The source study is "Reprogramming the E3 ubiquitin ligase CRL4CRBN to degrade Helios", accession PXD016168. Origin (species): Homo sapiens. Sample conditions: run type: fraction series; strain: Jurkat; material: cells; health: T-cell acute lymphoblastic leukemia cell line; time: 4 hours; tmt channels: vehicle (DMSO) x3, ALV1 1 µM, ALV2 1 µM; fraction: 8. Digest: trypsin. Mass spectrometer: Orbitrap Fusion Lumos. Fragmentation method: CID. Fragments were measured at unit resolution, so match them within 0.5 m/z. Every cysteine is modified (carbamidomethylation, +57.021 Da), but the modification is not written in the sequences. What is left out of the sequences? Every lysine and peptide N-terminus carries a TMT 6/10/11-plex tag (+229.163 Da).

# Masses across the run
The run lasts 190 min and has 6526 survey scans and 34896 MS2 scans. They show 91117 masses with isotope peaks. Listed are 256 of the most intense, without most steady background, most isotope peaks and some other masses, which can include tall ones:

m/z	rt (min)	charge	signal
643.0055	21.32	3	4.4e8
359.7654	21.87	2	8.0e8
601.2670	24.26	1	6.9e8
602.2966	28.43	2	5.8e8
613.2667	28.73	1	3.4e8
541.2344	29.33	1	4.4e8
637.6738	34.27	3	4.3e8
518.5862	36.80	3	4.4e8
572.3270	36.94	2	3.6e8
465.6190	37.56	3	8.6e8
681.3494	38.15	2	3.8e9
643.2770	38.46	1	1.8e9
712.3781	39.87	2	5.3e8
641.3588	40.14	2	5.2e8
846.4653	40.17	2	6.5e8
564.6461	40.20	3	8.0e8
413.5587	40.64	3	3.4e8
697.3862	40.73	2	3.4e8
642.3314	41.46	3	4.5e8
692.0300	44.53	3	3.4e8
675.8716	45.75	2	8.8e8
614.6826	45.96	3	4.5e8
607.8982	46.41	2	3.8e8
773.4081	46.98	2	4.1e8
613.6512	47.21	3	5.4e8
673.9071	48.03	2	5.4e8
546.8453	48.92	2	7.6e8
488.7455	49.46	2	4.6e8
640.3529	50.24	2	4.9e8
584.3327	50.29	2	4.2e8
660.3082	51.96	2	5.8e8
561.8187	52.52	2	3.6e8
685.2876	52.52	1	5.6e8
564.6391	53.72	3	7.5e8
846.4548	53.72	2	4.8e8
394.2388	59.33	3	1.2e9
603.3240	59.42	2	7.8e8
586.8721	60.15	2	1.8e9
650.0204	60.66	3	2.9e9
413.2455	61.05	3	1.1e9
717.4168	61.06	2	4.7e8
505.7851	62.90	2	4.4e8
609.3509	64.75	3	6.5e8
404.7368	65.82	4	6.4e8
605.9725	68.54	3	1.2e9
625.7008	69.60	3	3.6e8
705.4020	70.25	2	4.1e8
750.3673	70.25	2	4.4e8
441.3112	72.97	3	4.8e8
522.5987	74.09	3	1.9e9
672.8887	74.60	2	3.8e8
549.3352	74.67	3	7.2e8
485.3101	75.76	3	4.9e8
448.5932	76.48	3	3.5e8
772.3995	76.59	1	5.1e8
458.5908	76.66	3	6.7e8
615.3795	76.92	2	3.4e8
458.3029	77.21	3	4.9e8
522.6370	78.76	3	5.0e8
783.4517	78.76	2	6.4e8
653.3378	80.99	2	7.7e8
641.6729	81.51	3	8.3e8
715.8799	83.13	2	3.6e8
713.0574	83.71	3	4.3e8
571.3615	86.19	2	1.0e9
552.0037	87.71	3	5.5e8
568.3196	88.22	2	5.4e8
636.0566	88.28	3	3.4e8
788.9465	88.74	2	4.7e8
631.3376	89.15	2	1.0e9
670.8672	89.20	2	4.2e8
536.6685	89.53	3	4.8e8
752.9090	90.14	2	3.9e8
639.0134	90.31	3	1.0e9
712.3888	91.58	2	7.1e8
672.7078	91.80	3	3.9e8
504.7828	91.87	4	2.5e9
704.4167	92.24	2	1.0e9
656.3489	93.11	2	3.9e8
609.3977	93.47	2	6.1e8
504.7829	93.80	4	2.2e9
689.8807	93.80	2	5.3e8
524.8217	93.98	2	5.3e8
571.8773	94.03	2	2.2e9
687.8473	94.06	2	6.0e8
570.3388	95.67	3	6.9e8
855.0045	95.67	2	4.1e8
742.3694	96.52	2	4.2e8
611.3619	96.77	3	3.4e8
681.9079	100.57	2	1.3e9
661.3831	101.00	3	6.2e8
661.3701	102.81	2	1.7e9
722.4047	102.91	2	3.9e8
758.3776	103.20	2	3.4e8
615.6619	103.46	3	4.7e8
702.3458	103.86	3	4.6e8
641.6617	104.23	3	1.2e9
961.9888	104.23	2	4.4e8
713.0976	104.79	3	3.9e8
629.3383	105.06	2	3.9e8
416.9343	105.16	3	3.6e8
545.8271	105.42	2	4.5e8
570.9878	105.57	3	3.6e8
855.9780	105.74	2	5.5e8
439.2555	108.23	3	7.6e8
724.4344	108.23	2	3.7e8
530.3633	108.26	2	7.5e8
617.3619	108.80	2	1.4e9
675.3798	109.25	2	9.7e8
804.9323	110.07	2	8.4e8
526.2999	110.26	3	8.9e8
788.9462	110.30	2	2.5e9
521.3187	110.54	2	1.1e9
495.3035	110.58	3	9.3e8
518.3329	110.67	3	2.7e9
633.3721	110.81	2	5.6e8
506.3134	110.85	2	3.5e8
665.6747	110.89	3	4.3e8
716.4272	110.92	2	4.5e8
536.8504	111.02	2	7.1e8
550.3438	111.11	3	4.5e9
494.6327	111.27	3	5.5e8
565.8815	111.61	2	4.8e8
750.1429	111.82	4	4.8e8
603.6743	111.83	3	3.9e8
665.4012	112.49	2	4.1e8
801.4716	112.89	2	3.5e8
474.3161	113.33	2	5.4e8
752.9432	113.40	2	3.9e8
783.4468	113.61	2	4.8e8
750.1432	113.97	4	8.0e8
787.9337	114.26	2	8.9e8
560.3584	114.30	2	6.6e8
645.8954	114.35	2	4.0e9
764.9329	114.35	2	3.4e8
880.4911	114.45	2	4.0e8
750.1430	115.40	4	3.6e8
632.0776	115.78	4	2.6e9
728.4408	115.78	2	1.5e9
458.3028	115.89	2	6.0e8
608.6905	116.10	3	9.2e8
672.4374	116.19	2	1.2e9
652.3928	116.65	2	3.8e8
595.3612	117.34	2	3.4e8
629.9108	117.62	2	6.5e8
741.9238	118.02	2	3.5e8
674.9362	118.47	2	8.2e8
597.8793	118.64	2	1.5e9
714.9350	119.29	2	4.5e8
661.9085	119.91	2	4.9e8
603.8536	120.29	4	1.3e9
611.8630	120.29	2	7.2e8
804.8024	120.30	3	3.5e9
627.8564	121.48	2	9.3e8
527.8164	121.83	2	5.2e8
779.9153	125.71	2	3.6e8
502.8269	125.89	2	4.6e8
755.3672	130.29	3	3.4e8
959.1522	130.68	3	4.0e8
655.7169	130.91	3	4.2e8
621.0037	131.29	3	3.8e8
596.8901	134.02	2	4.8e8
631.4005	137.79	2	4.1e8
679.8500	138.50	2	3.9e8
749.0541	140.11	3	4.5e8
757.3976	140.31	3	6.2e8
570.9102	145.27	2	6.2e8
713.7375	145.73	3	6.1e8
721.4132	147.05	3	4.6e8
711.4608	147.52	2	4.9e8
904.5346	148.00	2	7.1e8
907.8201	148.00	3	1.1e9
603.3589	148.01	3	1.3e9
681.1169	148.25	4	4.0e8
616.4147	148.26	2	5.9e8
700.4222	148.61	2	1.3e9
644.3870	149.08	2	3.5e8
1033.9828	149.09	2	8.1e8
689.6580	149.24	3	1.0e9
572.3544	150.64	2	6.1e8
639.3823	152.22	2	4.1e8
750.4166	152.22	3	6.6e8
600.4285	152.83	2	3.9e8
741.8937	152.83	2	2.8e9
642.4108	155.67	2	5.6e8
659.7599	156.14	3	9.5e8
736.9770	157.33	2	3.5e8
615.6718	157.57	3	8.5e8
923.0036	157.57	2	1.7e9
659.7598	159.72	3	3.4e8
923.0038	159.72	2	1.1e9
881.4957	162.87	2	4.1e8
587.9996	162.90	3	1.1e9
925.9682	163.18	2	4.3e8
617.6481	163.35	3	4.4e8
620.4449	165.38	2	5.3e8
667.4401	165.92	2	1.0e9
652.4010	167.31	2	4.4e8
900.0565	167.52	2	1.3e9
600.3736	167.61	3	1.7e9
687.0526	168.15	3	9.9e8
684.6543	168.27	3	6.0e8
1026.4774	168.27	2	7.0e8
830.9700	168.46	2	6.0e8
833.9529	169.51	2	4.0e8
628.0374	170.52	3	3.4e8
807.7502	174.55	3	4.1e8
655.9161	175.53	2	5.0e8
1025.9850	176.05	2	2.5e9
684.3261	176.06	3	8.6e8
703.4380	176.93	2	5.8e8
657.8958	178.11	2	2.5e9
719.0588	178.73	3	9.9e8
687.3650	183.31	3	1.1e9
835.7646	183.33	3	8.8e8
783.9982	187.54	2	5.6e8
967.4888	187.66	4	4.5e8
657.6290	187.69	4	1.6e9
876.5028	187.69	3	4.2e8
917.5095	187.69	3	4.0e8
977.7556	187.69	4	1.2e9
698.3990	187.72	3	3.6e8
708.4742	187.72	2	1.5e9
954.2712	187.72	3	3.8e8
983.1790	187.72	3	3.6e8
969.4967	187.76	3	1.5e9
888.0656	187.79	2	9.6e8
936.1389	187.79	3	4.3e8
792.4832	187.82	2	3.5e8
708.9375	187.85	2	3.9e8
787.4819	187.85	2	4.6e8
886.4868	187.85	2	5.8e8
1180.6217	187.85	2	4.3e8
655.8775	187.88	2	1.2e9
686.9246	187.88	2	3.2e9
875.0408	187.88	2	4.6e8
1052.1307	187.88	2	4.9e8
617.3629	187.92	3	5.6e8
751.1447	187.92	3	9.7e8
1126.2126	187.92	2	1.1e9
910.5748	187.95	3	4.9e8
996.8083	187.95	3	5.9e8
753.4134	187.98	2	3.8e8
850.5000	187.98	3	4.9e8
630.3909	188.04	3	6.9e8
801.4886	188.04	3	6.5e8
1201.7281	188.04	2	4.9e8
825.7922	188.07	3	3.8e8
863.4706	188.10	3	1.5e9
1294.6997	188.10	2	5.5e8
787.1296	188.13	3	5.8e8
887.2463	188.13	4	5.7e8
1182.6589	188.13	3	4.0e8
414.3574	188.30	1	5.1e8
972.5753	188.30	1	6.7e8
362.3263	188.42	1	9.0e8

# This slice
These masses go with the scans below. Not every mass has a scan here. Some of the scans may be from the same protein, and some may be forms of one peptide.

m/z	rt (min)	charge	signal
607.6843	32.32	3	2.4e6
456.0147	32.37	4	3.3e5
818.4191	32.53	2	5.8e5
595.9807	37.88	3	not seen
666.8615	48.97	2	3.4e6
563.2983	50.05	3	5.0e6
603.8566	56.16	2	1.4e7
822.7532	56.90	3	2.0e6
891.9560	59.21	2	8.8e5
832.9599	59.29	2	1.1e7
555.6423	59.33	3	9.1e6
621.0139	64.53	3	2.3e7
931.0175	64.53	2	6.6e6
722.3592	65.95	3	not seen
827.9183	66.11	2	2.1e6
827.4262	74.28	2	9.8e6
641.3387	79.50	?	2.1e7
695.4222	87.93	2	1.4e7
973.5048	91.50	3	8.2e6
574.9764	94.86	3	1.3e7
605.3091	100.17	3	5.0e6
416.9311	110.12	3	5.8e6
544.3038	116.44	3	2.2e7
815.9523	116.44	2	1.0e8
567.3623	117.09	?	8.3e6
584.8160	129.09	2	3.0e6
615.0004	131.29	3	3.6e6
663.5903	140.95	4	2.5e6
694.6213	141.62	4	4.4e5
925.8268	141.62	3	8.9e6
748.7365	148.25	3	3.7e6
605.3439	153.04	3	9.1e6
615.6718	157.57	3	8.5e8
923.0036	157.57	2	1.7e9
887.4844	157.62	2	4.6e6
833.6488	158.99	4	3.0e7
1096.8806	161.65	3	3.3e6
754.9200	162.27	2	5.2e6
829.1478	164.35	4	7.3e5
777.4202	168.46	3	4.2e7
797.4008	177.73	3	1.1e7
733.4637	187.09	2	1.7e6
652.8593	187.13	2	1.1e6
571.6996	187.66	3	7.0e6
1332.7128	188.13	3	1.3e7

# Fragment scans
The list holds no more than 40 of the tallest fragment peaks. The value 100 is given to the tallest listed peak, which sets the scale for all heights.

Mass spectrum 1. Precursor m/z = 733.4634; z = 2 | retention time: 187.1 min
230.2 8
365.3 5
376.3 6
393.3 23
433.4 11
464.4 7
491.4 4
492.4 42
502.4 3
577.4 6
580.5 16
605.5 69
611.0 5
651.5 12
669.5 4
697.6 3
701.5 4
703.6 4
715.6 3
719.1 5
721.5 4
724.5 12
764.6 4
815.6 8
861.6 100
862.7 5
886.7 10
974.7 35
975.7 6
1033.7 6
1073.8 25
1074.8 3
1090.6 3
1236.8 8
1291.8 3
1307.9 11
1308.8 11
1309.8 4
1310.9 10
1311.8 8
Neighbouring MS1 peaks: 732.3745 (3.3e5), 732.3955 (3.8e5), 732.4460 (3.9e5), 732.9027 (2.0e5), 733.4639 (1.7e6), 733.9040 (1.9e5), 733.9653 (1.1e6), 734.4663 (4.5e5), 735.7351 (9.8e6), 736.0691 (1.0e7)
Annotated peaks:
y1	376.3
y2	433.4
y3	580.5
y4	651.5
y5	764.6
y6	861.6
y7	974.7
y8	1073.8
b1	393.3
b2	492.4
b3	605.5
b5	815.6
b6	886.7
b7	1033.7
b8	1090.6
a1	365.3
a2	464.4
a3	577.4
prec-H2O^2	724.5
y6 M+1	862.7
y7 M+1	975.7
y8 M+1	1074.8
Suggested sequence: YVLPLAFGK, probability 99%
From: Solute carrier family 35 member E1 (SLC35E1, Q96K37)

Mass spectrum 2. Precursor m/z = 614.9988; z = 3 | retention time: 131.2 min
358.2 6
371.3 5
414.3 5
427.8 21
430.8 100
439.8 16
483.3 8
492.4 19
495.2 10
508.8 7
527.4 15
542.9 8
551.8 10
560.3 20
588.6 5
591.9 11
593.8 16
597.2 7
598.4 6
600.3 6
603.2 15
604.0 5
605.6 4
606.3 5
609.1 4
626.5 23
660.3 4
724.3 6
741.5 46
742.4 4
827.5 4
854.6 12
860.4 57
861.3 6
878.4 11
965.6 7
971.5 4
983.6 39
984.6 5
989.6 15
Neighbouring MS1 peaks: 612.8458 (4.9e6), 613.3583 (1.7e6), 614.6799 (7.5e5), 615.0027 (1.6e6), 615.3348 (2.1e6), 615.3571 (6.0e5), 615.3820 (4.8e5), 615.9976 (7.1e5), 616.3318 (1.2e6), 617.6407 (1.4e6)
Annotated peaks:
y8	860.4
y8^2	430.8
y9	989.6
y9^2	495.2
y10^2	551.8
b2	414.3
b3	527.4
b4	626.5
b5	741.5
b6	854.6
b6^2	427.8
b7	983.6
b7^2	492.4
y10-H2O^2	542.9
y11-H2O^2	600.3
b7-H2O	965.6
b7-H2O^2	483.3
b9-H2O^2	560.3
b5 M+1	742.4
y8 M+1	861.3
b7 M+1	984.6
Suggested sequence: AILVDLEPGTM[Oxidation]D[Dehydrated]SVR, probability 25% or AILVDLEPGT[Dehydrated]M[Oxidation]DSVR, probability 20% or AILVDLEPGTM[Oxidation]DS[Dehydrated]VR, probability 20% or AILVDLE[Dehydrated]PGTM[Oxidation]DSVR, probability 10% or none of these, probability 25%
The peaks do not settle the modification site.
From: Tubulin beta chain (TUBB, P07437) (or a close relative), if the peptide is right

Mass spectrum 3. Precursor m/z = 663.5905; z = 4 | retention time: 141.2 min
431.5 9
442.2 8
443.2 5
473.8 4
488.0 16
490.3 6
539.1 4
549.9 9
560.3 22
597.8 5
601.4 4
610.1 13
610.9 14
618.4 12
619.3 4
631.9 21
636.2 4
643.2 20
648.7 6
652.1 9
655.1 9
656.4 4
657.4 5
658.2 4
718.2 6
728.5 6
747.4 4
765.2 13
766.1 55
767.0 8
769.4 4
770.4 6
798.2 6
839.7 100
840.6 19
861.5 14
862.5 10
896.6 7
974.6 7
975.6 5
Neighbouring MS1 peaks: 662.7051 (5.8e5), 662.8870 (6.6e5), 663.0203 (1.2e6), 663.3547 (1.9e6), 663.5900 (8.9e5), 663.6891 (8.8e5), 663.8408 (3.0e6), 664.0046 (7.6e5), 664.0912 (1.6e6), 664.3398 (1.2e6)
Annotated peaks:
y11^2	766.1
y12^2	839.7
y12^3	560.3
b3	618.4
b4	747.4
b5	861.5
b6	974.6
b6^2	488.0
b3 M+1	619.3
b5 M+1	862.5
b6 M+1	975.6
Suggested sequence: FIQENIFGICPHMTEDNK, probability 90%
From: Protein disulfide-isomerase A3 (PDIA3, P30101)

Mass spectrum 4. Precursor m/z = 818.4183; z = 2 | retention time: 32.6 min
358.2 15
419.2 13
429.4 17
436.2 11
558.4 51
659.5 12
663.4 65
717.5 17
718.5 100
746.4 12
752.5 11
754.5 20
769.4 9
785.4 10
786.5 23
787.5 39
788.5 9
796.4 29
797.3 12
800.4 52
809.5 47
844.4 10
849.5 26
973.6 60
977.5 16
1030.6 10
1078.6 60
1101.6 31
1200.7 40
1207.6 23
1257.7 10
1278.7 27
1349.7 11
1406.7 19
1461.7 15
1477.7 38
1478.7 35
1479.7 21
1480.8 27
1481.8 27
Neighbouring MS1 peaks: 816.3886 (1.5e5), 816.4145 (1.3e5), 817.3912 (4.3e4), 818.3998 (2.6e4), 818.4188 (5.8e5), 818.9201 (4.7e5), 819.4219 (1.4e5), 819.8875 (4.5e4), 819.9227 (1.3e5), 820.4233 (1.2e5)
Annotated peaks:
y4	436.2
y7	663.4
y9	849.5
y10	977.5
y11	1078.6
y12	1207.6
y13	1278.7
y14	1349.7
b2	358.2
b3	429.4
b4	558.4
b5	659.5
b6	787.5
b7	844.4
b8	973.6
b9	1030.6
b10	1101.6
b11	1200.7
b12	1257.7
b14	1461.7
y4-NH3	419.2
b6-H2O	769.4
prec-H2O^2	809.5
b6 M+1	788.5
Suggested sequence: GAAETQGEGAVGGFR, probability 99%
From: Protein spinster homolog 3 (SPNS3, Q6ZMD2)

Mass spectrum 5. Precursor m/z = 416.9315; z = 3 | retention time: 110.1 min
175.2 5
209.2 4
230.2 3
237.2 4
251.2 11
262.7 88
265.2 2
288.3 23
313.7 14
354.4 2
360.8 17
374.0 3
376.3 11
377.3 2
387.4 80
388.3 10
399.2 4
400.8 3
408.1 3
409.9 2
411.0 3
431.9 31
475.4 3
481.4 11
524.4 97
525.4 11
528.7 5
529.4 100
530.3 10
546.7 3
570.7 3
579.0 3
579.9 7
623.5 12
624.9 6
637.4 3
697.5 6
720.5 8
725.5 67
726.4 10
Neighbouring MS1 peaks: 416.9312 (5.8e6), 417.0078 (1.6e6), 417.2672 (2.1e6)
Annotated peaks:
y1	175.2
y2	288.3
y3	387.4
y4	524.4
y4^2	262.7
y5	623.5
y6	720.5
y6^2	360.8
b2	529.4
b3^2	313.7
b4	725.5
b5^2	431.9
b6^2	481.4
y4 M+1	525.4
b2 M+1	530.3
b4 M+1	726.4
Suggested sequence: WLPVHVLR, probability 99%
From: Regulator of G-protein signaling 12 (RGS12, O14924)

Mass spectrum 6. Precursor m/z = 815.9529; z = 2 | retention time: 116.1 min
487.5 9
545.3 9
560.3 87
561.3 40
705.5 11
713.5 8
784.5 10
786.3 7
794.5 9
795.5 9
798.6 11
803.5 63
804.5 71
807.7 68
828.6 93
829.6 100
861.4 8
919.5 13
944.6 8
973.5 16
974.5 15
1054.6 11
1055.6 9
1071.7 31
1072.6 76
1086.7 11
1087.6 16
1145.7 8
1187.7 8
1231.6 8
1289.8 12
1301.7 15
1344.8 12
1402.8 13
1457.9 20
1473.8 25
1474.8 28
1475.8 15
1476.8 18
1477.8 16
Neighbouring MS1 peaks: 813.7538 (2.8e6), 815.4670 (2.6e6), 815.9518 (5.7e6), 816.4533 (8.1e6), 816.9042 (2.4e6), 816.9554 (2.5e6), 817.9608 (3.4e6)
Annotated peaks:
y5	545.3
y8	828.6
y10	1071.7
b3	560.3
b5	803.5
b7	973.5
b8	1086.7
y10-NH3	1054.6
b5-NH3	786.3
a9	1145.7
b3 M+1	561.3
Suggested sequence: TNDQDGLISGILR, probability 90%
From: TBC1 domain family member 15 (TBC1D15, Q8TC07)

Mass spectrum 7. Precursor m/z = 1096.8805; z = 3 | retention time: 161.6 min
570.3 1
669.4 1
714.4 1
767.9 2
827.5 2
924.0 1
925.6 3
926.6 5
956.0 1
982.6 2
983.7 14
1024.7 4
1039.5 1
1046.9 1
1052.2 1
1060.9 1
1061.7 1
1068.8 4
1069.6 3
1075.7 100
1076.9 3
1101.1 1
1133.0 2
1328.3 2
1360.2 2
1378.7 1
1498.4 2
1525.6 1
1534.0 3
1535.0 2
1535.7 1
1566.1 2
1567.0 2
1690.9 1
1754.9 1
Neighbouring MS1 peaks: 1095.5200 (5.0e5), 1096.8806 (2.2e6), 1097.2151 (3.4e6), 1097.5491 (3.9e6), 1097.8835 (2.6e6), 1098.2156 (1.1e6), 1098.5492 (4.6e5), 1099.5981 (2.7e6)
Annotated peaks:
y14	1754.9
b7	925.6
b8	1024.7
y18-H2O^2	1075.7
Suggested sequence: GGPEVQQVPAGERPLWFICSGM[Oxidation]GTQWR, probability 90%
From: Fatty acid synthase (FASN, P49327)

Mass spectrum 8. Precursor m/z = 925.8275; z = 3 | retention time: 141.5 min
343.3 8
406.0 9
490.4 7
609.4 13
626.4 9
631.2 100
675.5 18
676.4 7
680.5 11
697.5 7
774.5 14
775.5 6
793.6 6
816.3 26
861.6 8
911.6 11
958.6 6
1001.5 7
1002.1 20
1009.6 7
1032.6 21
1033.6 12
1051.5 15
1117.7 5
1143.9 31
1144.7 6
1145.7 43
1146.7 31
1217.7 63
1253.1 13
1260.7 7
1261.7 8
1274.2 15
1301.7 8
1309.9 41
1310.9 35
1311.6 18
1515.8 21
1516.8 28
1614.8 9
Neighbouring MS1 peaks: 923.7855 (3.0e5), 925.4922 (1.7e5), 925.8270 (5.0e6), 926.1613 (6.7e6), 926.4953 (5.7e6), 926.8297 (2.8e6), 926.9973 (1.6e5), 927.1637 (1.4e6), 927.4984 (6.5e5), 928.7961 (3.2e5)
Annotated peaks:
y5	626.4
y6	697.5
y7^2	406.0
y11	1260.7
y11^2	631.2
y15^2	816.3
y20^2	1001.5
y21^2	1051.5
y23^2	1143.9
b1	343.3
b2	490.4
b4	675.5
b5	774.5
b6	861.6
b9	1032.6
b10	1145.7
b14	1515.8
b23^2	1253.1
y5-NH3	609.4
y6-NH3	680.5
y7-NH3	793.6
y9-NH3	1009.6
y14-NH3	1516.8
a10	1117.7
b4 M+1	676.4
b5 M+1	775.5
b9 M+1	1033.6
b10 M+1	1146.7
Suggested sequence: LFGQVSGGGLPTGDYASEIAPTRPR, probability 99%
From: Gamma-tubulin complex component 6 (TUBGCP6, Q96RT7)

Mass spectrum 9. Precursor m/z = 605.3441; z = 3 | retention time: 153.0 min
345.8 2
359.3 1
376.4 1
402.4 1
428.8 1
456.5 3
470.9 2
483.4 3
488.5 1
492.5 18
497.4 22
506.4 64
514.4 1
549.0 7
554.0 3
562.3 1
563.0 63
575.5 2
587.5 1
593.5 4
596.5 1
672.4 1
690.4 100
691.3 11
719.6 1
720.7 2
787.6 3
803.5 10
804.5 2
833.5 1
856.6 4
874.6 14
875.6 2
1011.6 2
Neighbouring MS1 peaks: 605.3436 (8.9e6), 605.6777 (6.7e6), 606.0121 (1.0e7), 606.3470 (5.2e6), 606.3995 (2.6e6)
Annotated peaks:
y5	593.5
y6	690.4
y7	803.5
b2	456.5
b5	787.6
b6	874.6
b7	1011.6
b8^2	563.0
y10-H2O^2	549.0
b6-H2O	856.6
b7-H2O^2	497.4
b8-H2O^2	554.0
a3	575.5
b7^2 or y4	506.4
y6 M+1	691.3
y7 M+1	804.5
b6 M+1	875.6
Suggested sequence: LLFPSSHLPSFPSR, probability 99%
From: Phosphatidylinositol 4-phosphate 3-kinase C2 domain-containing subunit beta (PIK3C2B, O00750)

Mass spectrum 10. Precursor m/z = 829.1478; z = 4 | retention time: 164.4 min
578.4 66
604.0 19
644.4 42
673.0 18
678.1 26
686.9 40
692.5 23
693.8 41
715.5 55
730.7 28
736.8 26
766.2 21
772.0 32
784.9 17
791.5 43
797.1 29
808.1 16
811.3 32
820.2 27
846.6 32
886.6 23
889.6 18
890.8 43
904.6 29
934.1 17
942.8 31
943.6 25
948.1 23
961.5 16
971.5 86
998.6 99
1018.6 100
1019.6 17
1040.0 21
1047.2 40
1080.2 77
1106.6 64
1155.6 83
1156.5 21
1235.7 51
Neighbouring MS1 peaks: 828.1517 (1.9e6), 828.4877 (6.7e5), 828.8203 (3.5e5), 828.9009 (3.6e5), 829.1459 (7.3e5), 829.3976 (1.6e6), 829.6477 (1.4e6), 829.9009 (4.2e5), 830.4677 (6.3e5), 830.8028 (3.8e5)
Annotated peaks:
y5	644.4
y7	846.6
y8	961.5
y9	1018.6
y10	1155.6
y10^2	578.4
y17^2	942.8
y18^2	971.5
y19^2	1040.0
y19^3	693.8
y20^3	736.8
b3	692.5
b4	791.5
b5	904.6
b7	1106.6
b8	1235.7
b9^2	686.9
b10^2	715.5
b11^2	772.0
b15^2	948.1
b16^2	998.6
b17^2	1080.2
b18^3	766.2
b22^3	890.8
y17-H2O^2	934.1
y16^2 or b5-H2O	886.6
y9 M+1	1019.6
y10 M+1	1156.5
Suggested sequence: FWEVISDEHGID[Dehydrated]PTGTYHGDSDLQLDR, probability 70% or FWEVISDEHGIDPT[Dehydrated]GTYHGDSDLQLDR, probability 15% or none of these, probability 15%
The peaks do not settle the modification site.
From: Tubulin beta chain (TUBB, P07437)

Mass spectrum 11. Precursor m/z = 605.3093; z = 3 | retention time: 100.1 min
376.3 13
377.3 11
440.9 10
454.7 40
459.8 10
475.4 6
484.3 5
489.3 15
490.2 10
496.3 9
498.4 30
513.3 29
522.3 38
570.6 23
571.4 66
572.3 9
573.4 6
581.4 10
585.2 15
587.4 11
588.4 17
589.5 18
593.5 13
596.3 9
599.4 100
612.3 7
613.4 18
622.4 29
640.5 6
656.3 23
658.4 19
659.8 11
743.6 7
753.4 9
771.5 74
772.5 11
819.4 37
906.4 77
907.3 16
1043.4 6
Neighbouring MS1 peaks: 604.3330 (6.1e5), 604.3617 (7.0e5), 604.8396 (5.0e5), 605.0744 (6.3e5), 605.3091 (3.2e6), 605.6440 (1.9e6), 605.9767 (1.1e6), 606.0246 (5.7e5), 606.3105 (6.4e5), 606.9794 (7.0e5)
Annotated peaks:
y4	496.3
y5	656.3
y6	819.4
y7	906.4
y8	1043.4
y8^2	522.3
y10^2	622.4
b3	571.4
b4	658.4
b5	771.5
b6^2	454.7
b7^2	498.4
b9^2	659.8
y8-H2O^2	513.3
y10-H2O^2	613.4
b4-H2O	640.5
b5-H2O	753.4
b7-H2O^2	489.3
a5	743.6
prec-H2O^3	599.4
b3 M+1	572.3
b5 M+1	772.5
y7 M+1	907.3
Suggested sequence: LIDSLHSYCFSSR, probability 99%
From: Peroxynitrite isomerase THAP4 (THAP4, Q8WY91)

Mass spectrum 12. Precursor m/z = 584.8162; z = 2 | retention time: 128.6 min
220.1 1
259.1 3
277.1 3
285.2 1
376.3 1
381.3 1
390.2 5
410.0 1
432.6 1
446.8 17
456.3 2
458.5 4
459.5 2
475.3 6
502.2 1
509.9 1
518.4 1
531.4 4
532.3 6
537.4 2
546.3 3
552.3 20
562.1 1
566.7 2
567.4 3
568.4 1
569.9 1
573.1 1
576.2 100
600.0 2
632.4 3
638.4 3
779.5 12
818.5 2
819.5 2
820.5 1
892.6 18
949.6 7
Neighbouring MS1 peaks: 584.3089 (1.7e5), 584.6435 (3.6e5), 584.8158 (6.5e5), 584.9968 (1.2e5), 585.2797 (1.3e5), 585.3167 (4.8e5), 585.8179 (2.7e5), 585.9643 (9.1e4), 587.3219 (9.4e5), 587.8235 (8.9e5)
Annotated peaks:
y3	277.1
y4	390.2
y6	638.4
b3	531.4
b4	632.4
b5	779.5
b6	892.6
b7	949.6
y3-H2O	259.1
prec-H2O^2	576.2
Suggested sequence: MAVTFIGNS, probability 99%
From: Tubulin beta chain (TUBB, P07437)

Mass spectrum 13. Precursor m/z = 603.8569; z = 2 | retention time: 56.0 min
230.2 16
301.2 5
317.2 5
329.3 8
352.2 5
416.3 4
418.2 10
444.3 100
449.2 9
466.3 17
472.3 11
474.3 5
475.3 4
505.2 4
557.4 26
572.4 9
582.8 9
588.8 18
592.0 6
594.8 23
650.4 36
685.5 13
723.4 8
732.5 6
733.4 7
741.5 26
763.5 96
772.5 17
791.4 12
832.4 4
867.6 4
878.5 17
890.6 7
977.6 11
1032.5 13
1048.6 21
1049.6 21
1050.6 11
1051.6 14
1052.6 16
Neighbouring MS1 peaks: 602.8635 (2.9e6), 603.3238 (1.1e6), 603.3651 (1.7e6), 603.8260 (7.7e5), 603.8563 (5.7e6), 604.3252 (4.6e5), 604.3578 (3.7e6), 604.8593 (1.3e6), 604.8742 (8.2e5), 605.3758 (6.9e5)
Annotated peaks:
y4	466.3
y6	650.4
y7	763.5
y8	878.5
b1	329.3
b2	444.3
b3	557.4
b5	741.5
b8	1032.5
y3-NH3	352.2
y4-NH3	449.2
b5-H2O	723.4
a1	301.2
a2	416.3
prec-H2O^2	594.8
Suggested sequence: VDIPSPPPR, probability 99%
From: Kelch domain-containing protein 4 (KLHDC4, Q8TBB5)

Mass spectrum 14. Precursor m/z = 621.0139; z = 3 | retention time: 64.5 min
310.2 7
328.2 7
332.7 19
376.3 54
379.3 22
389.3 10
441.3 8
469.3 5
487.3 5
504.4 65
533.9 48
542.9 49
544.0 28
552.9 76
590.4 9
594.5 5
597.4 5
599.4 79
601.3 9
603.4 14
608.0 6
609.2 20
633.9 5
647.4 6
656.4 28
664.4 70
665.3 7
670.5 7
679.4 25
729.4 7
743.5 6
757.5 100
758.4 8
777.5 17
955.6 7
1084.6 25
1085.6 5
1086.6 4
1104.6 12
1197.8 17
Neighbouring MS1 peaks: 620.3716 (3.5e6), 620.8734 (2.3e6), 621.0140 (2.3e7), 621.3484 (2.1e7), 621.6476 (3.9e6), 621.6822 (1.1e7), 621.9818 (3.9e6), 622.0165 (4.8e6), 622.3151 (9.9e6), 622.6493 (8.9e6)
Annotated peaks:
y1	376.3
y2	504.4
y3	664.4
y3^2	332.7
y4	777.5
y4^2	389.3
y7	1104.6
y7^2	552.9
y8^2	603.4
b4	656.4
b5	757.5
b5^2	379.3
b7	955.6
b8	1084.6
b8^2	542.9
b9	1197.8
b9^2	599.4
b10^2	679.4
y2-NH3	487.3
y3-NH3	647.4
y8-H2O^2	594.5
b7-H2O^2	469.3
b8-H2O^2	533.9
b9-H2O^2	590.4
b10-H2O^2	670.5
y3 M+1	665.3
b5 M+1	758.4
b8 M+1	1085.6
Suggested sequence: QGQITPTELCQK, probability 99%
From: Glutamyl-tRNA(Gln) amidotransferase subunit A, mitochondrial (QRSL1, Q9H0R6)

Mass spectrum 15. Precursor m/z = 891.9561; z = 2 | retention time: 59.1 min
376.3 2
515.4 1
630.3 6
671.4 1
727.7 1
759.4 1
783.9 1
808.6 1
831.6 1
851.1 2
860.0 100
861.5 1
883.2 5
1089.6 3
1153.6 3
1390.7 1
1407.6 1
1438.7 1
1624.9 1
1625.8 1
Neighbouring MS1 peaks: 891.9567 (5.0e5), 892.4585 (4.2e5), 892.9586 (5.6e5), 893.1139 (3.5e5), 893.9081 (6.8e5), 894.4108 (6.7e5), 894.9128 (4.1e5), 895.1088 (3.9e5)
Annotated peaks:
y1	376.3
y7	1153.6
b3	515.4
b4	630.3
b5	759.4
b10	1407.6
prec-H2O^2	883.2
Suggested sequence: VGEDEEQM[Oxidation]MIK, probability 55% or VGEDEEQMM[Oxidation]IK, probability 35%
The peaks do not settle the modification site.
From: Methyl-CpG-binding domain protein 4 (MBD4, O95243)

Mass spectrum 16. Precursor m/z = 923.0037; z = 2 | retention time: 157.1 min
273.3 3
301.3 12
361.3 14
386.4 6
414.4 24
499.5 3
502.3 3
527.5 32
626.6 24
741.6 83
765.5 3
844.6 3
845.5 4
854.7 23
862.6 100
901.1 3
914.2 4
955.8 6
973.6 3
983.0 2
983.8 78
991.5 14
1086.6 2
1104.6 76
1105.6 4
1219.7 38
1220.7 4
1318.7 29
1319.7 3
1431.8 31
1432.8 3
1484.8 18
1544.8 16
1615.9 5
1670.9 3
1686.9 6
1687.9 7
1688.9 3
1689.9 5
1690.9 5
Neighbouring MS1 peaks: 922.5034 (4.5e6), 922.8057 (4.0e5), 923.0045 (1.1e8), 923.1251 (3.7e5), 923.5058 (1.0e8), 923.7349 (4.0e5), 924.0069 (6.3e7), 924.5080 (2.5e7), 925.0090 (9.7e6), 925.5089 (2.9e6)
Annotated peaks:
y3	361.3
y7	765.5
y8	862.6
y9	991.5
y10	1104.6
y11	1219.7
y12	1318.7
y13	1431.8
y14	1544.8
b1	301.3
b2	414.4
b3	527.5
b4	626.6
b5	741.6
b6	854.7
b7	983.8
b12	1484.8
b14	1670.9
y8-H2O	844.6
y8-NH3	845.5
y9-H2O	973.6
y10-H2O	1086.6
a1	273.3
a2	386.4
a3	499.5
a7	955.8
prec-H2O^2	914.2
y10 M+1	1105.6
y11 M+1	1220.7
y12 M+1	1319.7
y13 M+1	1432.8
Suggested sequence: AILVDLEPGTMDSVR, probability 99%
From: Tubulin beta chain (TUBB, P07437) (or a close relative)

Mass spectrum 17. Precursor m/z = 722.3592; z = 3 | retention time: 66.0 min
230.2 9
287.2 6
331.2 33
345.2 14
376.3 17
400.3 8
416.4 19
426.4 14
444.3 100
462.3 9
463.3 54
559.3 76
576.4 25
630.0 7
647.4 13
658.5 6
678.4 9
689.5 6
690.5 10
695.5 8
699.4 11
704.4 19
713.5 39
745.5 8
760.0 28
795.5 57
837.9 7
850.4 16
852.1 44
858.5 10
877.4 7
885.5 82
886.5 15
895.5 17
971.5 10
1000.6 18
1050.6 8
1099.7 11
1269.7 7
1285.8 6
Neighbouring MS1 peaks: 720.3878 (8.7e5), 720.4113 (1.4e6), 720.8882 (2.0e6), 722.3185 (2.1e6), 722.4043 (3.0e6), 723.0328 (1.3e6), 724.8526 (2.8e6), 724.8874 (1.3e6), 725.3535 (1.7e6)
Annotated peaks:
y1	376.3
y2	463.3
y3	576.4
y4	647.4
y9^2	630.0
y10^2	678.4
b3	713.5
b9^2	695.5
b10^2	760.0
b11^2	795.5
b12^2	852.1
b13^2	895.5
Suggested sequence: CYCPPPPCQEAISK, probability 99%
From: N-acetyltaurine hydrolase (PTER, Q96BW5)

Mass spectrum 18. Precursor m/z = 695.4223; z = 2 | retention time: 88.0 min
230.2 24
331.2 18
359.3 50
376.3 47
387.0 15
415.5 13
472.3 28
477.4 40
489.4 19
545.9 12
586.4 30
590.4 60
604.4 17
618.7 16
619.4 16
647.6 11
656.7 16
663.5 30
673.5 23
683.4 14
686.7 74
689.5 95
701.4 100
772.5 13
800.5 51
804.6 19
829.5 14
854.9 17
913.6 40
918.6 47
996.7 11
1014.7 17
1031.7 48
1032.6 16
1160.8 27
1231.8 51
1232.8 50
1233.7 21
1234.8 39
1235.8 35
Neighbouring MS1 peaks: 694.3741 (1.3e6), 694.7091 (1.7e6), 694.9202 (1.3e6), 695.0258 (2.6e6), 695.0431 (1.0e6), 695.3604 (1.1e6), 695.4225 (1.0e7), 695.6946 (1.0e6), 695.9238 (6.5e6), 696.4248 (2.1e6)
Annotated peaks:
y1	376.3
y2	477.4
y3	590.4
y4	689.5
y5	804.6
y6	918.6
y7	1031.7
b1	359.3
b2	472.3
b3	586.4
b4	701.4
b5	800.5
b6	913.6
b4-H2O	683.4
b7-H2O	996.7
a1	331.2
a4	673.5
a5	772.5
b7 or y7-NH3	1014.7
prec-H2O^2	686.7
y7 M+1	1032.6
Suggested sequence: ELNDVLTK, probability 99%
From: Centrosomal protein of 128 kDa (CEP128, Q6ZU80)

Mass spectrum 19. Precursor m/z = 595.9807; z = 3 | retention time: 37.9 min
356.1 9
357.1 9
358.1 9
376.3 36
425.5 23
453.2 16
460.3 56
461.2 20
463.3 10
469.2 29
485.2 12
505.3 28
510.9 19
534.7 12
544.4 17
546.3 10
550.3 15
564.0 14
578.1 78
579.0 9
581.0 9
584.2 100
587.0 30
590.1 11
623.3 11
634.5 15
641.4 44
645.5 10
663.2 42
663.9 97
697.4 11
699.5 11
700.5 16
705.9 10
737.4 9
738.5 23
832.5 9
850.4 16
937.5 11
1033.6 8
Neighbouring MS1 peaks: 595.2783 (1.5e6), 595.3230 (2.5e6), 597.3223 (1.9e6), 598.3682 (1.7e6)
Annotated peaks:
y1	376.3
y2	505.3
y3	634.5
y5^2	425.5
y10^2	697.4
b4	737.4
b5	850.4
b6	937.5
b9^2	641.4
b10^2	705.9
b7-H2O^2	510.9
b6^2 or y6^2	469.2
b5-H2O or y5-NH3	832.5
Suggested sequence: YESQLSTNEEK, probability 99%
From: Zinc transporter ZIP6 (SLC39A6, Q13433)

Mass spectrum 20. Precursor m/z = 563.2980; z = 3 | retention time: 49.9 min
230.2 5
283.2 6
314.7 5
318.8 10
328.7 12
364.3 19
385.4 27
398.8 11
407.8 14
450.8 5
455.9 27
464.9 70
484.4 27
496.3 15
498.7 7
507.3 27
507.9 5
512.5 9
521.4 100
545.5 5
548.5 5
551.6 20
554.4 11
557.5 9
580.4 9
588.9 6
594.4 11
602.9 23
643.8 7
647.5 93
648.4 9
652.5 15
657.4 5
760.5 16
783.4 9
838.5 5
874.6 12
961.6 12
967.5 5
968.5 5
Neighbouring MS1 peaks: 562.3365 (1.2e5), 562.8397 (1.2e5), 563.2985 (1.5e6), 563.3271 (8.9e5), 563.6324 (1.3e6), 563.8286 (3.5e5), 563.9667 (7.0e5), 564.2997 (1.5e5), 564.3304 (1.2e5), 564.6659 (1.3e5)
Annotated peaks:
y3	385.4
y4	484.4
y5	647.5
y6	760.5
y7	874.6
y8	961.6
b2	496.3
b3^2	328.7
b4^2	364.3
b5^2	407.8
b6^2	464.9
b7^2	521.4
b8^2	602.9
b9^2	652.5
y9-H2O^2	507.9
b6-H2O^2	455.9
b7-H2O^2	512.5
prec-H2O^3	557.5
y5 M+1	648.4
Suggested sequence: EHCASNIYVPIR, probability 99%
From: Actin-related protein 5 (ACTR5, Q9H9F9)

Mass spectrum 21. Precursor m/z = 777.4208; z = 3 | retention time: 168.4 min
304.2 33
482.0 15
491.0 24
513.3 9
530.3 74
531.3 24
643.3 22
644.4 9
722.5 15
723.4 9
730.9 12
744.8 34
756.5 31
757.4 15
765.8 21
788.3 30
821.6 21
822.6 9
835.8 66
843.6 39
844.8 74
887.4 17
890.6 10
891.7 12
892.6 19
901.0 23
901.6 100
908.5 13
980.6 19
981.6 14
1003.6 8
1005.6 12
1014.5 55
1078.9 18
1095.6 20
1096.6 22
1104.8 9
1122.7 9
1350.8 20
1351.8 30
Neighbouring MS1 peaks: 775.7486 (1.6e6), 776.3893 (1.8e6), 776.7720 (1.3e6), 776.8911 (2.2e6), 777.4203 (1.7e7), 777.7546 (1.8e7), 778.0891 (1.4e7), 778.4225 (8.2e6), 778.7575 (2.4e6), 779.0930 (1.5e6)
Annotated peaks:
y2	304.2
y4	530.3
y5	643.3
y6	756.5
y7	843.6
y8	980.6
y8^2	491.0
y9	1095.6
b4	722.5
b5	821.6
b6	908.5
b8	1122.7
b10	1350.8
b11^2	744.8
b12^2	788.3
b13^2	844.8
b14^2	901.0
b17^2	1078.9
y4-NH3	513.3
b6-H2O	890.6
b7-H2O	1003.6
b8-H2O	1104.8
y4 M+1	531.3
y5 M+1	644.4
b4 M+1	723.4
y6 M+1	757.4
b5 M+1	822.6
y8 M+1	981.6
Suggested sequence: LYSEVSLTIDHSLIPEER, probability 99%
From: Cyclin-L1 (CCNL1, Q9UK58)

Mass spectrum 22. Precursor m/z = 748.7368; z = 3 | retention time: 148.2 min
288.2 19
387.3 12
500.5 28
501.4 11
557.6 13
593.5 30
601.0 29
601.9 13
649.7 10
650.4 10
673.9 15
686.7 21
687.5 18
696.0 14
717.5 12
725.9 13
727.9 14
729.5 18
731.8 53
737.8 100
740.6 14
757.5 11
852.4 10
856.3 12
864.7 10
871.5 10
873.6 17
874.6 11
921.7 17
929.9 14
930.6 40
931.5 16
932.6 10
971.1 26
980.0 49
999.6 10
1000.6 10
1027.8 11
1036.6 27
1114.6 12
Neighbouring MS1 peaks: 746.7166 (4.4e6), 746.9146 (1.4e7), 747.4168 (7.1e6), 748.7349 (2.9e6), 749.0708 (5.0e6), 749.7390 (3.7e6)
Annotated peaks:
y2	288.2
y3	387.3
y6	729.5
y8	873.6
y9	930.6
b6	999.6
b10^2	686.7
y11-NH3	1114.6
b5-H2O	852.4
y4 or b6^2	500.5
y8 M+1	874.6
y9 M+1	931.5
Suggested sequence: IWNLNENSNGGSTQLVLR, probability 90%
From: F-box-like/WD repeat-containing protein TBL1X (TBL1X, O60907) (or a close relative)

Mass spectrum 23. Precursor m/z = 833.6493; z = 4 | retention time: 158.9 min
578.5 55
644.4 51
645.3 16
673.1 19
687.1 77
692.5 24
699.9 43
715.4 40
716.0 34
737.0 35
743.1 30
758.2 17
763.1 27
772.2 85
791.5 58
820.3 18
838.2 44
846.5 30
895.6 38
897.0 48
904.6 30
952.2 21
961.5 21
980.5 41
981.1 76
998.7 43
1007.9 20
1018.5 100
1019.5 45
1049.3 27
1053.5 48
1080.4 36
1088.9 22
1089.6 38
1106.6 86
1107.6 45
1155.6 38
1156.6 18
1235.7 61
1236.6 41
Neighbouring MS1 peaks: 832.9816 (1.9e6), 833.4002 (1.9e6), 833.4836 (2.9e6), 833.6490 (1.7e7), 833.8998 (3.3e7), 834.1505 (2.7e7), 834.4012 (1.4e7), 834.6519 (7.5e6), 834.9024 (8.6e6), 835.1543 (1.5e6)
Annotated peaks:
y5	644.4
y7	846.5
y8	961.5
y9	1018.5
y10	1155.6
y10^2	578.5
y15^2	838.2
y16^2	895.6
y17^2	952.2
y18^2	980.5
y19^2	1049.3
y19^3	699.9
y20^3	743.1
b3	692.5
b4	791.5
b5	904.6
b7	1106.6
b8	1235.7
b9^2	687.1
b10^2	715.4
b16^2	1007.9
b17^2	1088.9
b26^3	1053.5
b11-H2O^2	763.1
b11^2 or b18^3	772.2
y5 M+1	645.3
y9 M+1	1019.5
b7 M+1	1107.6
y10 M+1	1156.6
b8 M+1	1236.6
Suggested sequence: FWEVISDEHGIDPTGTYHGDSDLQLDR, probability 99%
From: Tubulin beta chain (TUBB, P07437)

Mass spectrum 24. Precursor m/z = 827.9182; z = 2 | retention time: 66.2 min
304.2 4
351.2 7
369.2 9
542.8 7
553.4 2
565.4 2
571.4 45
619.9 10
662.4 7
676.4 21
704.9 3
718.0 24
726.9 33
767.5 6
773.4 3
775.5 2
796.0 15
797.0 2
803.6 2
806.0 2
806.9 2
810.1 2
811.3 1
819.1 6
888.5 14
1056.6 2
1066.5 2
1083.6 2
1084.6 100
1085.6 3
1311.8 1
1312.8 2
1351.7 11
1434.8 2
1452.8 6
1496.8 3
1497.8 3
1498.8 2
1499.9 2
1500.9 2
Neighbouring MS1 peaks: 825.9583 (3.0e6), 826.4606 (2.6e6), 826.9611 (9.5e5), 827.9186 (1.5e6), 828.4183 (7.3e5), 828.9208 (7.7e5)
Annotated peaks:
y3	304.2
y6	571.4
y8	767.5
b4	773.4
b5	888.5
b7	1084.6
b7^2	542.8
b9^2	619.9
b10	1351.7
b10^2	676.4
b11	1452.8
b11^2	726.9
y6-H2O	553.4
b7-H2O	1066.5
b11-H2O	1434.8
b11-H2O^2	718.0
a7	1056.6
prec-H2O^2	819.1
b7 M+1	1085.6
Suggested sequence: DHYQDPVPGITPS, probability 99%
From: Transcription elongation factor SPT6 (SUPT6H, Q7KZ85)

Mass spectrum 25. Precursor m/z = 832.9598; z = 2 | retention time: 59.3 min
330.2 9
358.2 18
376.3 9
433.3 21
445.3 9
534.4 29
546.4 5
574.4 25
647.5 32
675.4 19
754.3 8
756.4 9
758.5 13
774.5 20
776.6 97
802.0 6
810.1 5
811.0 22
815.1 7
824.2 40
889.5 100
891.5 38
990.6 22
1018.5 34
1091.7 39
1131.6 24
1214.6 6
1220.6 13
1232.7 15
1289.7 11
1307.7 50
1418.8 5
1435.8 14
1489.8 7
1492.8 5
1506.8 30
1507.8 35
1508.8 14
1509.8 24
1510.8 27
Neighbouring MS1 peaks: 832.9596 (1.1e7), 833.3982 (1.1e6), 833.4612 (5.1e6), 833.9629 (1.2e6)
Annotated peaks:
y1	376.3
y2	433.3
y3	534.4
y4	647.5
y5	776.6
y6	891.5
y7	990.6
y8	1091.7
y9	1220.6
y10	1307.7
b1	358.2
b2	445.3
b3	574.4
b4	675.4
b5	774.5
b6	889.5
b7	1018.5
b8	1131.6
b9	1232.7
b10	1289.7
y5-H2O	758.5
b5-H2O	756.4
b9-H2O	1214.6
a1	330.2
prec-H2O^2	824.2
Suggested sequence: QSETVDELTGK, probability 99%
From: Centrosomal protein of 128 kDa (CEP128, Q6ZU80)

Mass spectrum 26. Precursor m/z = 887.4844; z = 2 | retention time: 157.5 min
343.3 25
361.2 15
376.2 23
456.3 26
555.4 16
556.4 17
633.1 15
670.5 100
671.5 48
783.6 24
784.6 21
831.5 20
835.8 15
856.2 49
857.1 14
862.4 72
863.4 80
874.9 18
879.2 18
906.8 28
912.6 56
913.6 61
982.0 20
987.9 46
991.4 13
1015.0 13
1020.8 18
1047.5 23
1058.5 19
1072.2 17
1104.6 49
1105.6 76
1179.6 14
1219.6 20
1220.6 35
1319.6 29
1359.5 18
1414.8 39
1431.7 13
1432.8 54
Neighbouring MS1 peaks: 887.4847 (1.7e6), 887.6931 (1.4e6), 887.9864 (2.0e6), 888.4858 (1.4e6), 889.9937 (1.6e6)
Relative to scan 16, the neutral mass is about 71.04 Da lighter. Recurring here: scan 16's y3, y8, y9, y10, y11 and y13. Shifted by that mass: that scan's b2 to 343.3 (b1 here), b3 to 456.3 (b2 here), b4 to 555.4 (b3 here), b5 to 670.5 (b4 here), b6 to 783.6 (b5 here).
Annotated peaks:
y3	361.2
y8	862.4
y9	991.4
y10	1104.6
y11	1219.6
y13	1431.7
b1	343.3
b2	456.3
b3	555.4
b4	670.5
b5	783.6
b6	912.6
b4 M+1	671.5
Suggested sequence: ILVDLEPGTMDSVR, probability 99%
From: Tubulin beta chain (TUBB, P07437) (or a close relative)

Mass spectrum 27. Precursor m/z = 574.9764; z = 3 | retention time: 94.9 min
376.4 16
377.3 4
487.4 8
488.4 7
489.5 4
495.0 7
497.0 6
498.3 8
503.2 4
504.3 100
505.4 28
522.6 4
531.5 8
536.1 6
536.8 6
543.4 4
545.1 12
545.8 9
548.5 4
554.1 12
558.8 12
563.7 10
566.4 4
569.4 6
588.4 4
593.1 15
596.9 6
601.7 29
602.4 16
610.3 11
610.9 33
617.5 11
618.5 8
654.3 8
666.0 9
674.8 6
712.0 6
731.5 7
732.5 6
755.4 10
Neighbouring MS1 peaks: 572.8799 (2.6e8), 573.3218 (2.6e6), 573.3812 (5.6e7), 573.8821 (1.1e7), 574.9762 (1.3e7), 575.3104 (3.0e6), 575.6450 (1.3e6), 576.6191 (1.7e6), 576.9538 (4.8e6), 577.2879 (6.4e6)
Annotated peaks: nothing assigned
Suggested sequence: no reliable match

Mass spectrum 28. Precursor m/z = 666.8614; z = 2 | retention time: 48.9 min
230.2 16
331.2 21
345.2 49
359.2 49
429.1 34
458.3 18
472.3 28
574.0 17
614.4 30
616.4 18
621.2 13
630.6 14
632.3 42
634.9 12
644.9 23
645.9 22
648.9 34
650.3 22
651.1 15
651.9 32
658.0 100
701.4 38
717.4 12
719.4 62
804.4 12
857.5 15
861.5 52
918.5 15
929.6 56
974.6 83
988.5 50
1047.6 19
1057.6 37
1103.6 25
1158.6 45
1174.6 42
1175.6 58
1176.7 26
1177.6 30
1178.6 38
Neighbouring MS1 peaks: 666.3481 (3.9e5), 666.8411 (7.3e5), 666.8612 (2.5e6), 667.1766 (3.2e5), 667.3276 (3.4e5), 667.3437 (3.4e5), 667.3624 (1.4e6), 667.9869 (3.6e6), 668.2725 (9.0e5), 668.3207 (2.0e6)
Annotated peaks:
y6	701.4
y7	861.5
y8	974.6
b1	359.2
b2	472.3
b3	632.3
b4	719.4
b6	929.6
b7	1057.6
b8	1158.6
a1	331.2
y5 or b3-H2O	614.4
prec-H2O^2	658.0
Suggested sequence: ELCSPLQTR, probability 99%
From: Phosphatidylinositol 4-phosphate 3-kinase C2 domain-containing subunit beta (PIK3C2B, O00750)

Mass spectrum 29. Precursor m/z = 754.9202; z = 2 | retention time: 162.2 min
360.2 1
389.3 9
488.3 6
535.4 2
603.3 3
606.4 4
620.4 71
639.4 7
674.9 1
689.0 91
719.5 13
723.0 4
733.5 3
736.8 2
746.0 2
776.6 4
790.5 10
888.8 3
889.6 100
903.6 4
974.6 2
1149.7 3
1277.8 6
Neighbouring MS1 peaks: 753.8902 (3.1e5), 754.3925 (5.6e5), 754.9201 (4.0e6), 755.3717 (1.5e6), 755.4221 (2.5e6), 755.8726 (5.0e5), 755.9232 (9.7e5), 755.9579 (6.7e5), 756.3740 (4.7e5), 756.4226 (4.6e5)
Annotated peaks:
y3	360.2
y5	620.4
y6	733.5
y7	790.5
y8	903.6
y9	974.6
b3	535.4
b4	606.4
b5	719.5
b6	776.6
b7	889.6
b9	1149.7
b10	1277.8
y5-NH3	603.3
prec-H2O^2	746.0
Suggested sequence: AYAALGLPYQVN, probability 99%
From: Histone acetyltransferase p300 (EP300, Q09472)

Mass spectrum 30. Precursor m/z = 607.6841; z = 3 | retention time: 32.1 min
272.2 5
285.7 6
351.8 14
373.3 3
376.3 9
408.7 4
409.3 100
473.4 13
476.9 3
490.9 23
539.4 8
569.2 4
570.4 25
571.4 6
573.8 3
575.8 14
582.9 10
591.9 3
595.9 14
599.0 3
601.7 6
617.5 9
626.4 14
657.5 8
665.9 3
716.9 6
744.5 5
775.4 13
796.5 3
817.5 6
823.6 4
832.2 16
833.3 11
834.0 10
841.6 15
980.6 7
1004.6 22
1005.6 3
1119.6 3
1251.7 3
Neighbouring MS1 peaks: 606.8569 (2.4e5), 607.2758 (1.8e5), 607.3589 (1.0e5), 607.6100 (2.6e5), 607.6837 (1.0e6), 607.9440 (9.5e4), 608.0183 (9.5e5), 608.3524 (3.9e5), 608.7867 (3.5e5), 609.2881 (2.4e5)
Annotated peaks:
y1	376.3
y2	473.4
y3	570.4
y3^2	285.7
y4	657.5
y5	744.5
y6	841.6
y7	1004.6
y8	1119.6
b2^2	351.8
b3	817.5
b3^2	409.3
b4	980.6
b4^2	490.9
b5^2	539.4
b6^2	582.9
b7	1251.7
b7^2	626.4
y6-H2O	823.6
b6-H2O^2	573.8
b7-H2O^2	617.5
b8-H2O^2	665.9
prec-H2O^3	601.7
y3 M+1	571.4
y7 M+1	1005.6
Suggested sequence: KDDYPSSPPK, probability 99%
From: SUMO-conjugating enzyme UBC9 (UBE2I, P63279)

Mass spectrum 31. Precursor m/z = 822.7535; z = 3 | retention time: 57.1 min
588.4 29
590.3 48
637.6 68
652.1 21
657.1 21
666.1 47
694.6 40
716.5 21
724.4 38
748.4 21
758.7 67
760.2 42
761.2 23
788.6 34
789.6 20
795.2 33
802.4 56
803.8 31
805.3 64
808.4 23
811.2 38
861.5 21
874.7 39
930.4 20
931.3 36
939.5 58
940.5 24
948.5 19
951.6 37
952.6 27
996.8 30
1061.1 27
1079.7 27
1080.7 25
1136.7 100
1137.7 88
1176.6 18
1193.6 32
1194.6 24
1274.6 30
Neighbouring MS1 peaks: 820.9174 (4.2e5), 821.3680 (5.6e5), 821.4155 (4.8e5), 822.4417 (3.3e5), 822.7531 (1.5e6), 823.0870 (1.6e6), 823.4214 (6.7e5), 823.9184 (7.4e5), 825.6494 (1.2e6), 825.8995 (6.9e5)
Annotated peaks:
y5	588.4
y7	788.6
y8	951.6
y9	1079.7
y10	1136.7
y11^2	637.6
y13^2	716.5
y14^2	760.2
y15^2	803.8
b4	590.3
b6	748.4
b7	861.5
b8	948.5
b11	1193.6
b12^2	666.1
b13^2	694.6
b14^2	758.7
b12-H2O^2	657.1
b18^2 or y19^2	996.8
y7 M+1	789.6
y8 M+1	952.6
y10 M+1	1137.7
b11 M+1	1194.6
Suggested sequence: SASDASISSGTHGQYSILQTAR, probability 99%
From: Synaptojanin-2 (SYNJ2, O15056)

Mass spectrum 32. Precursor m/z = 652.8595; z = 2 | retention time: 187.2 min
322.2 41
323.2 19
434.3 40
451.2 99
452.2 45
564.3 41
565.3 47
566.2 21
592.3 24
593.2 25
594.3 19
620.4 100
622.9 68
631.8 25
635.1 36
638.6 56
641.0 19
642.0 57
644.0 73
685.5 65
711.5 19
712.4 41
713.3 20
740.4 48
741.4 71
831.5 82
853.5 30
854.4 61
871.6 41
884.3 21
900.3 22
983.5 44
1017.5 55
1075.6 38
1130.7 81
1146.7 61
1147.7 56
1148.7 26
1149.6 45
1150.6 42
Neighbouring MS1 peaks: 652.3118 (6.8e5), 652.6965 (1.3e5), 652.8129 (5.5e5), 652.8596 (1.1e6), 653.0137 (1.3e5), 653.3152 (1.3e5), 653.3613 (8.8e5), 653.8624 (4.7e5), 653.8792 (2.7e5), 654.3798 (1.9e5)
Annotated peaks:
y5	685.5
y6	871.6
b2	434.3
b3	620.4
b5	831.5
b6	1017.5
b7	1130.7
y6-H2O	853.5
a3	592.3
prec-H2O^2	644.0
Suggested sequence: GFWPNWLR, probability 99%
From: Kidney mitochondrial carrier protein 1 (SLC25A30, Q5SVS4) (or a close relative)

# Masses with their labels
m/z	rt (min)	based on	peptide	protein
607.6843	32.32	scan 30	KDDYPSSPPK	UBE2I
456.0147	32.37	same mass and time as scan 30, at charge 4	KDDYPSSPPK	UBE2I
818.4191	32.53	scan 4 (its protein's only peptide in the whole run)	GAAETQGEGAVGGFR	SPNS3 (rests on one peptide)
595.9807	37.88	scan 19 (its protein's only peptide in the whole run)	YESQLSTNEEK	SLC39A6 (rests on one peptide)
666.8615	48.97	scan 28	ELCSPLQTR	PIK3C2B
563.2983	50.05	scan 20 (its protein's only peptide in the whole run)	EHCASNIYVPIR	ACTR5 (rests on one peptide)
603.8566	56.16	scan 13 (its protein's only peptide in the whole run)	VDIPSPPPR	KLHDC4 (rests on one peptide)
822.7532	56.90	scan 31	SASDASISSGTHGQYSILQTAR	SYNJ2
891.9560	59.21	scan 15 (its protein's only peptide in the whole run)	VGEDEEQM[Oxidation]MIK (site uncertain)	MBD4 (rests on one peptide)
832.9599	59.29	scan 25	QSETVDELTGK	CEP128
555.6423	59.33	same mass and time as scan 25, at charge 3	QSETVDELTGK	CEP128
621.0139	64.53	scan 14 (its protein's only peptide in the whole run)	QGQITPTELCQK	QRSL1 (rests on one peptide)
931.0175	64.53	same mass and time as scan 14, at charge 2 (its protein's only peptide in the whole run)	QGQITPTELCQK	QRSL1 (rests on one peptide)
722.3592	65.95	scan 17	CYCPPPPCQEAISK	PTER
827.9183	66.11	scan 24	DHYQDPVPGITPS	SUPT6H
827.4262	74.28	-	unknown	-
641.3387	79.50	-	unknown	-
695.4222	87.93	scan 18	ELNDVLTK	CEP128
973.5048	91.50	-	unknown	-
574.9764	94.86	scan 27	unknown	-
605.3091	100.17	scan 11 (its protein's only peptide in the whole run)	LIDSLHSYCFSSR	THAP4 (rests on one peptide)
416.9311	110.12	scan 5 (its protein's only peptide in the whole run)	WLPVHVLR	RGS12 (rests on one peptide)
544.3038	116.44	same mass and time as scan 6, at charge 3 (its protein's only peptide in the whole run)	TNDQDGLISGILR	TBC1D15 (rests on one peptide)
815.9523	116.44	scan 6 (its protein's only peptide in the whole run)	TNDQDGLISGILR	TBC1D15 (rests on one peptide)
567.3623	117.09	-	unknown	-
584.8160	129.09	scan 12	MAVTFIGNS	TUBB
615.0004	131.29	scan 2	AILVDLEPGTM[Oxidation]D[Dehydrated]SVR (only a guess)	TUBB (or a close relative), if the peptide is right
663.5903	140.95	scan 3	FIQENIFGICPHMTEDNK	PDIA3
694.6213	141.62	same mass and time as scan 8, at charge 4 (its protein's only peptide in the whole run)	LFGQVSGGGLPTGDYASEIAPTRPR	TUBGCP6 (rests on one peptide)
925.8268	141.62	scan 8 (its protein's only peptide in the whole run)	LFGQVSGGGLPTGDYASEIAPTRPR	TUBGCP6 (rests on one peptide)
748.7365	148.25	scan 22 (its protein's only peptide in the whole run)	IWNLNENSNGGSTQLVLR	TBL1X (or a close relative) (rests on one peptide)
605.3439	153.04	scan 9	LLFPSSHLPSFPSR	PIK3C2B
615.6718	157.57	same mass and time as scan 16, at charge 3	AILVDLEPGTMDSVR	TUBB (or a close relative)
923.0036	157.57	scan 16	AILVDLEPGTMDSVR	TUBB (or a close relative)
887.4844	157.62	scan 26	ILVDLEPGTMDSVR	TUBB (or a close relative)
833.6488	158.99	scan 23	FWEVISDEHGIDPTGTYHGDSDLQLDR	TUBB
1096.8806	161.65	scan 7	GGPEVQQVPAGERPLWFICSGM[Oxidation]GTQWR	FASN
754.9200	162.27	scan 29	AYAALGLPYQVN	EP300
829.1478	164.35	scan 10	FWEVISDEHGID[Dehydrated]PTGTYHGDSDLQLDR (site uncertain)	TUBB
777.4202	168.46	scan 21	LYSEVSLTIDHSLIPEER	CCNL1
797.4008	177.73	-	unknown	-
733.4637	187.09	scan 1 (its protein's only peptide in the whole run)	YVLPLAFGK	SLC35E1 (rests on one peptide)
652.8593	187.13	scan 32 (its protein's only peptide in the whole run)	GFWPNWLR	SLC25A30 (or a close relative) (rests on one peptide)
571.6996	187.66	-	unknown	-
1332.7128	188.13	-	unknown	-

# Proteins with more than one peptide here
- Scans 9 and 28: 2 peptides of Phosphatidylinositol 4-phosphate 3-kinase C2 domain-containing subunit beta (PIK3C2B, O00750). These scans cover residues 664-672 and 1418-1431 of its 1634 residues.
- Scans 10, 12, 16, 23 and 26: 4 peptides of Tubulin beta chain (TUBB, P07437). These scans cover residues 20-46, 63-77 and 363-371 of its 444 residues. 2 of the peptides could also come from a close relative. Scan 2 may belong here too.
- Scans 18 and 25: 2 peptides of Centrosomal protein of 128 kDa (CEP128, Q6ZU80). These scans cover residues 507-517 and 545-552 of its 1094 residues.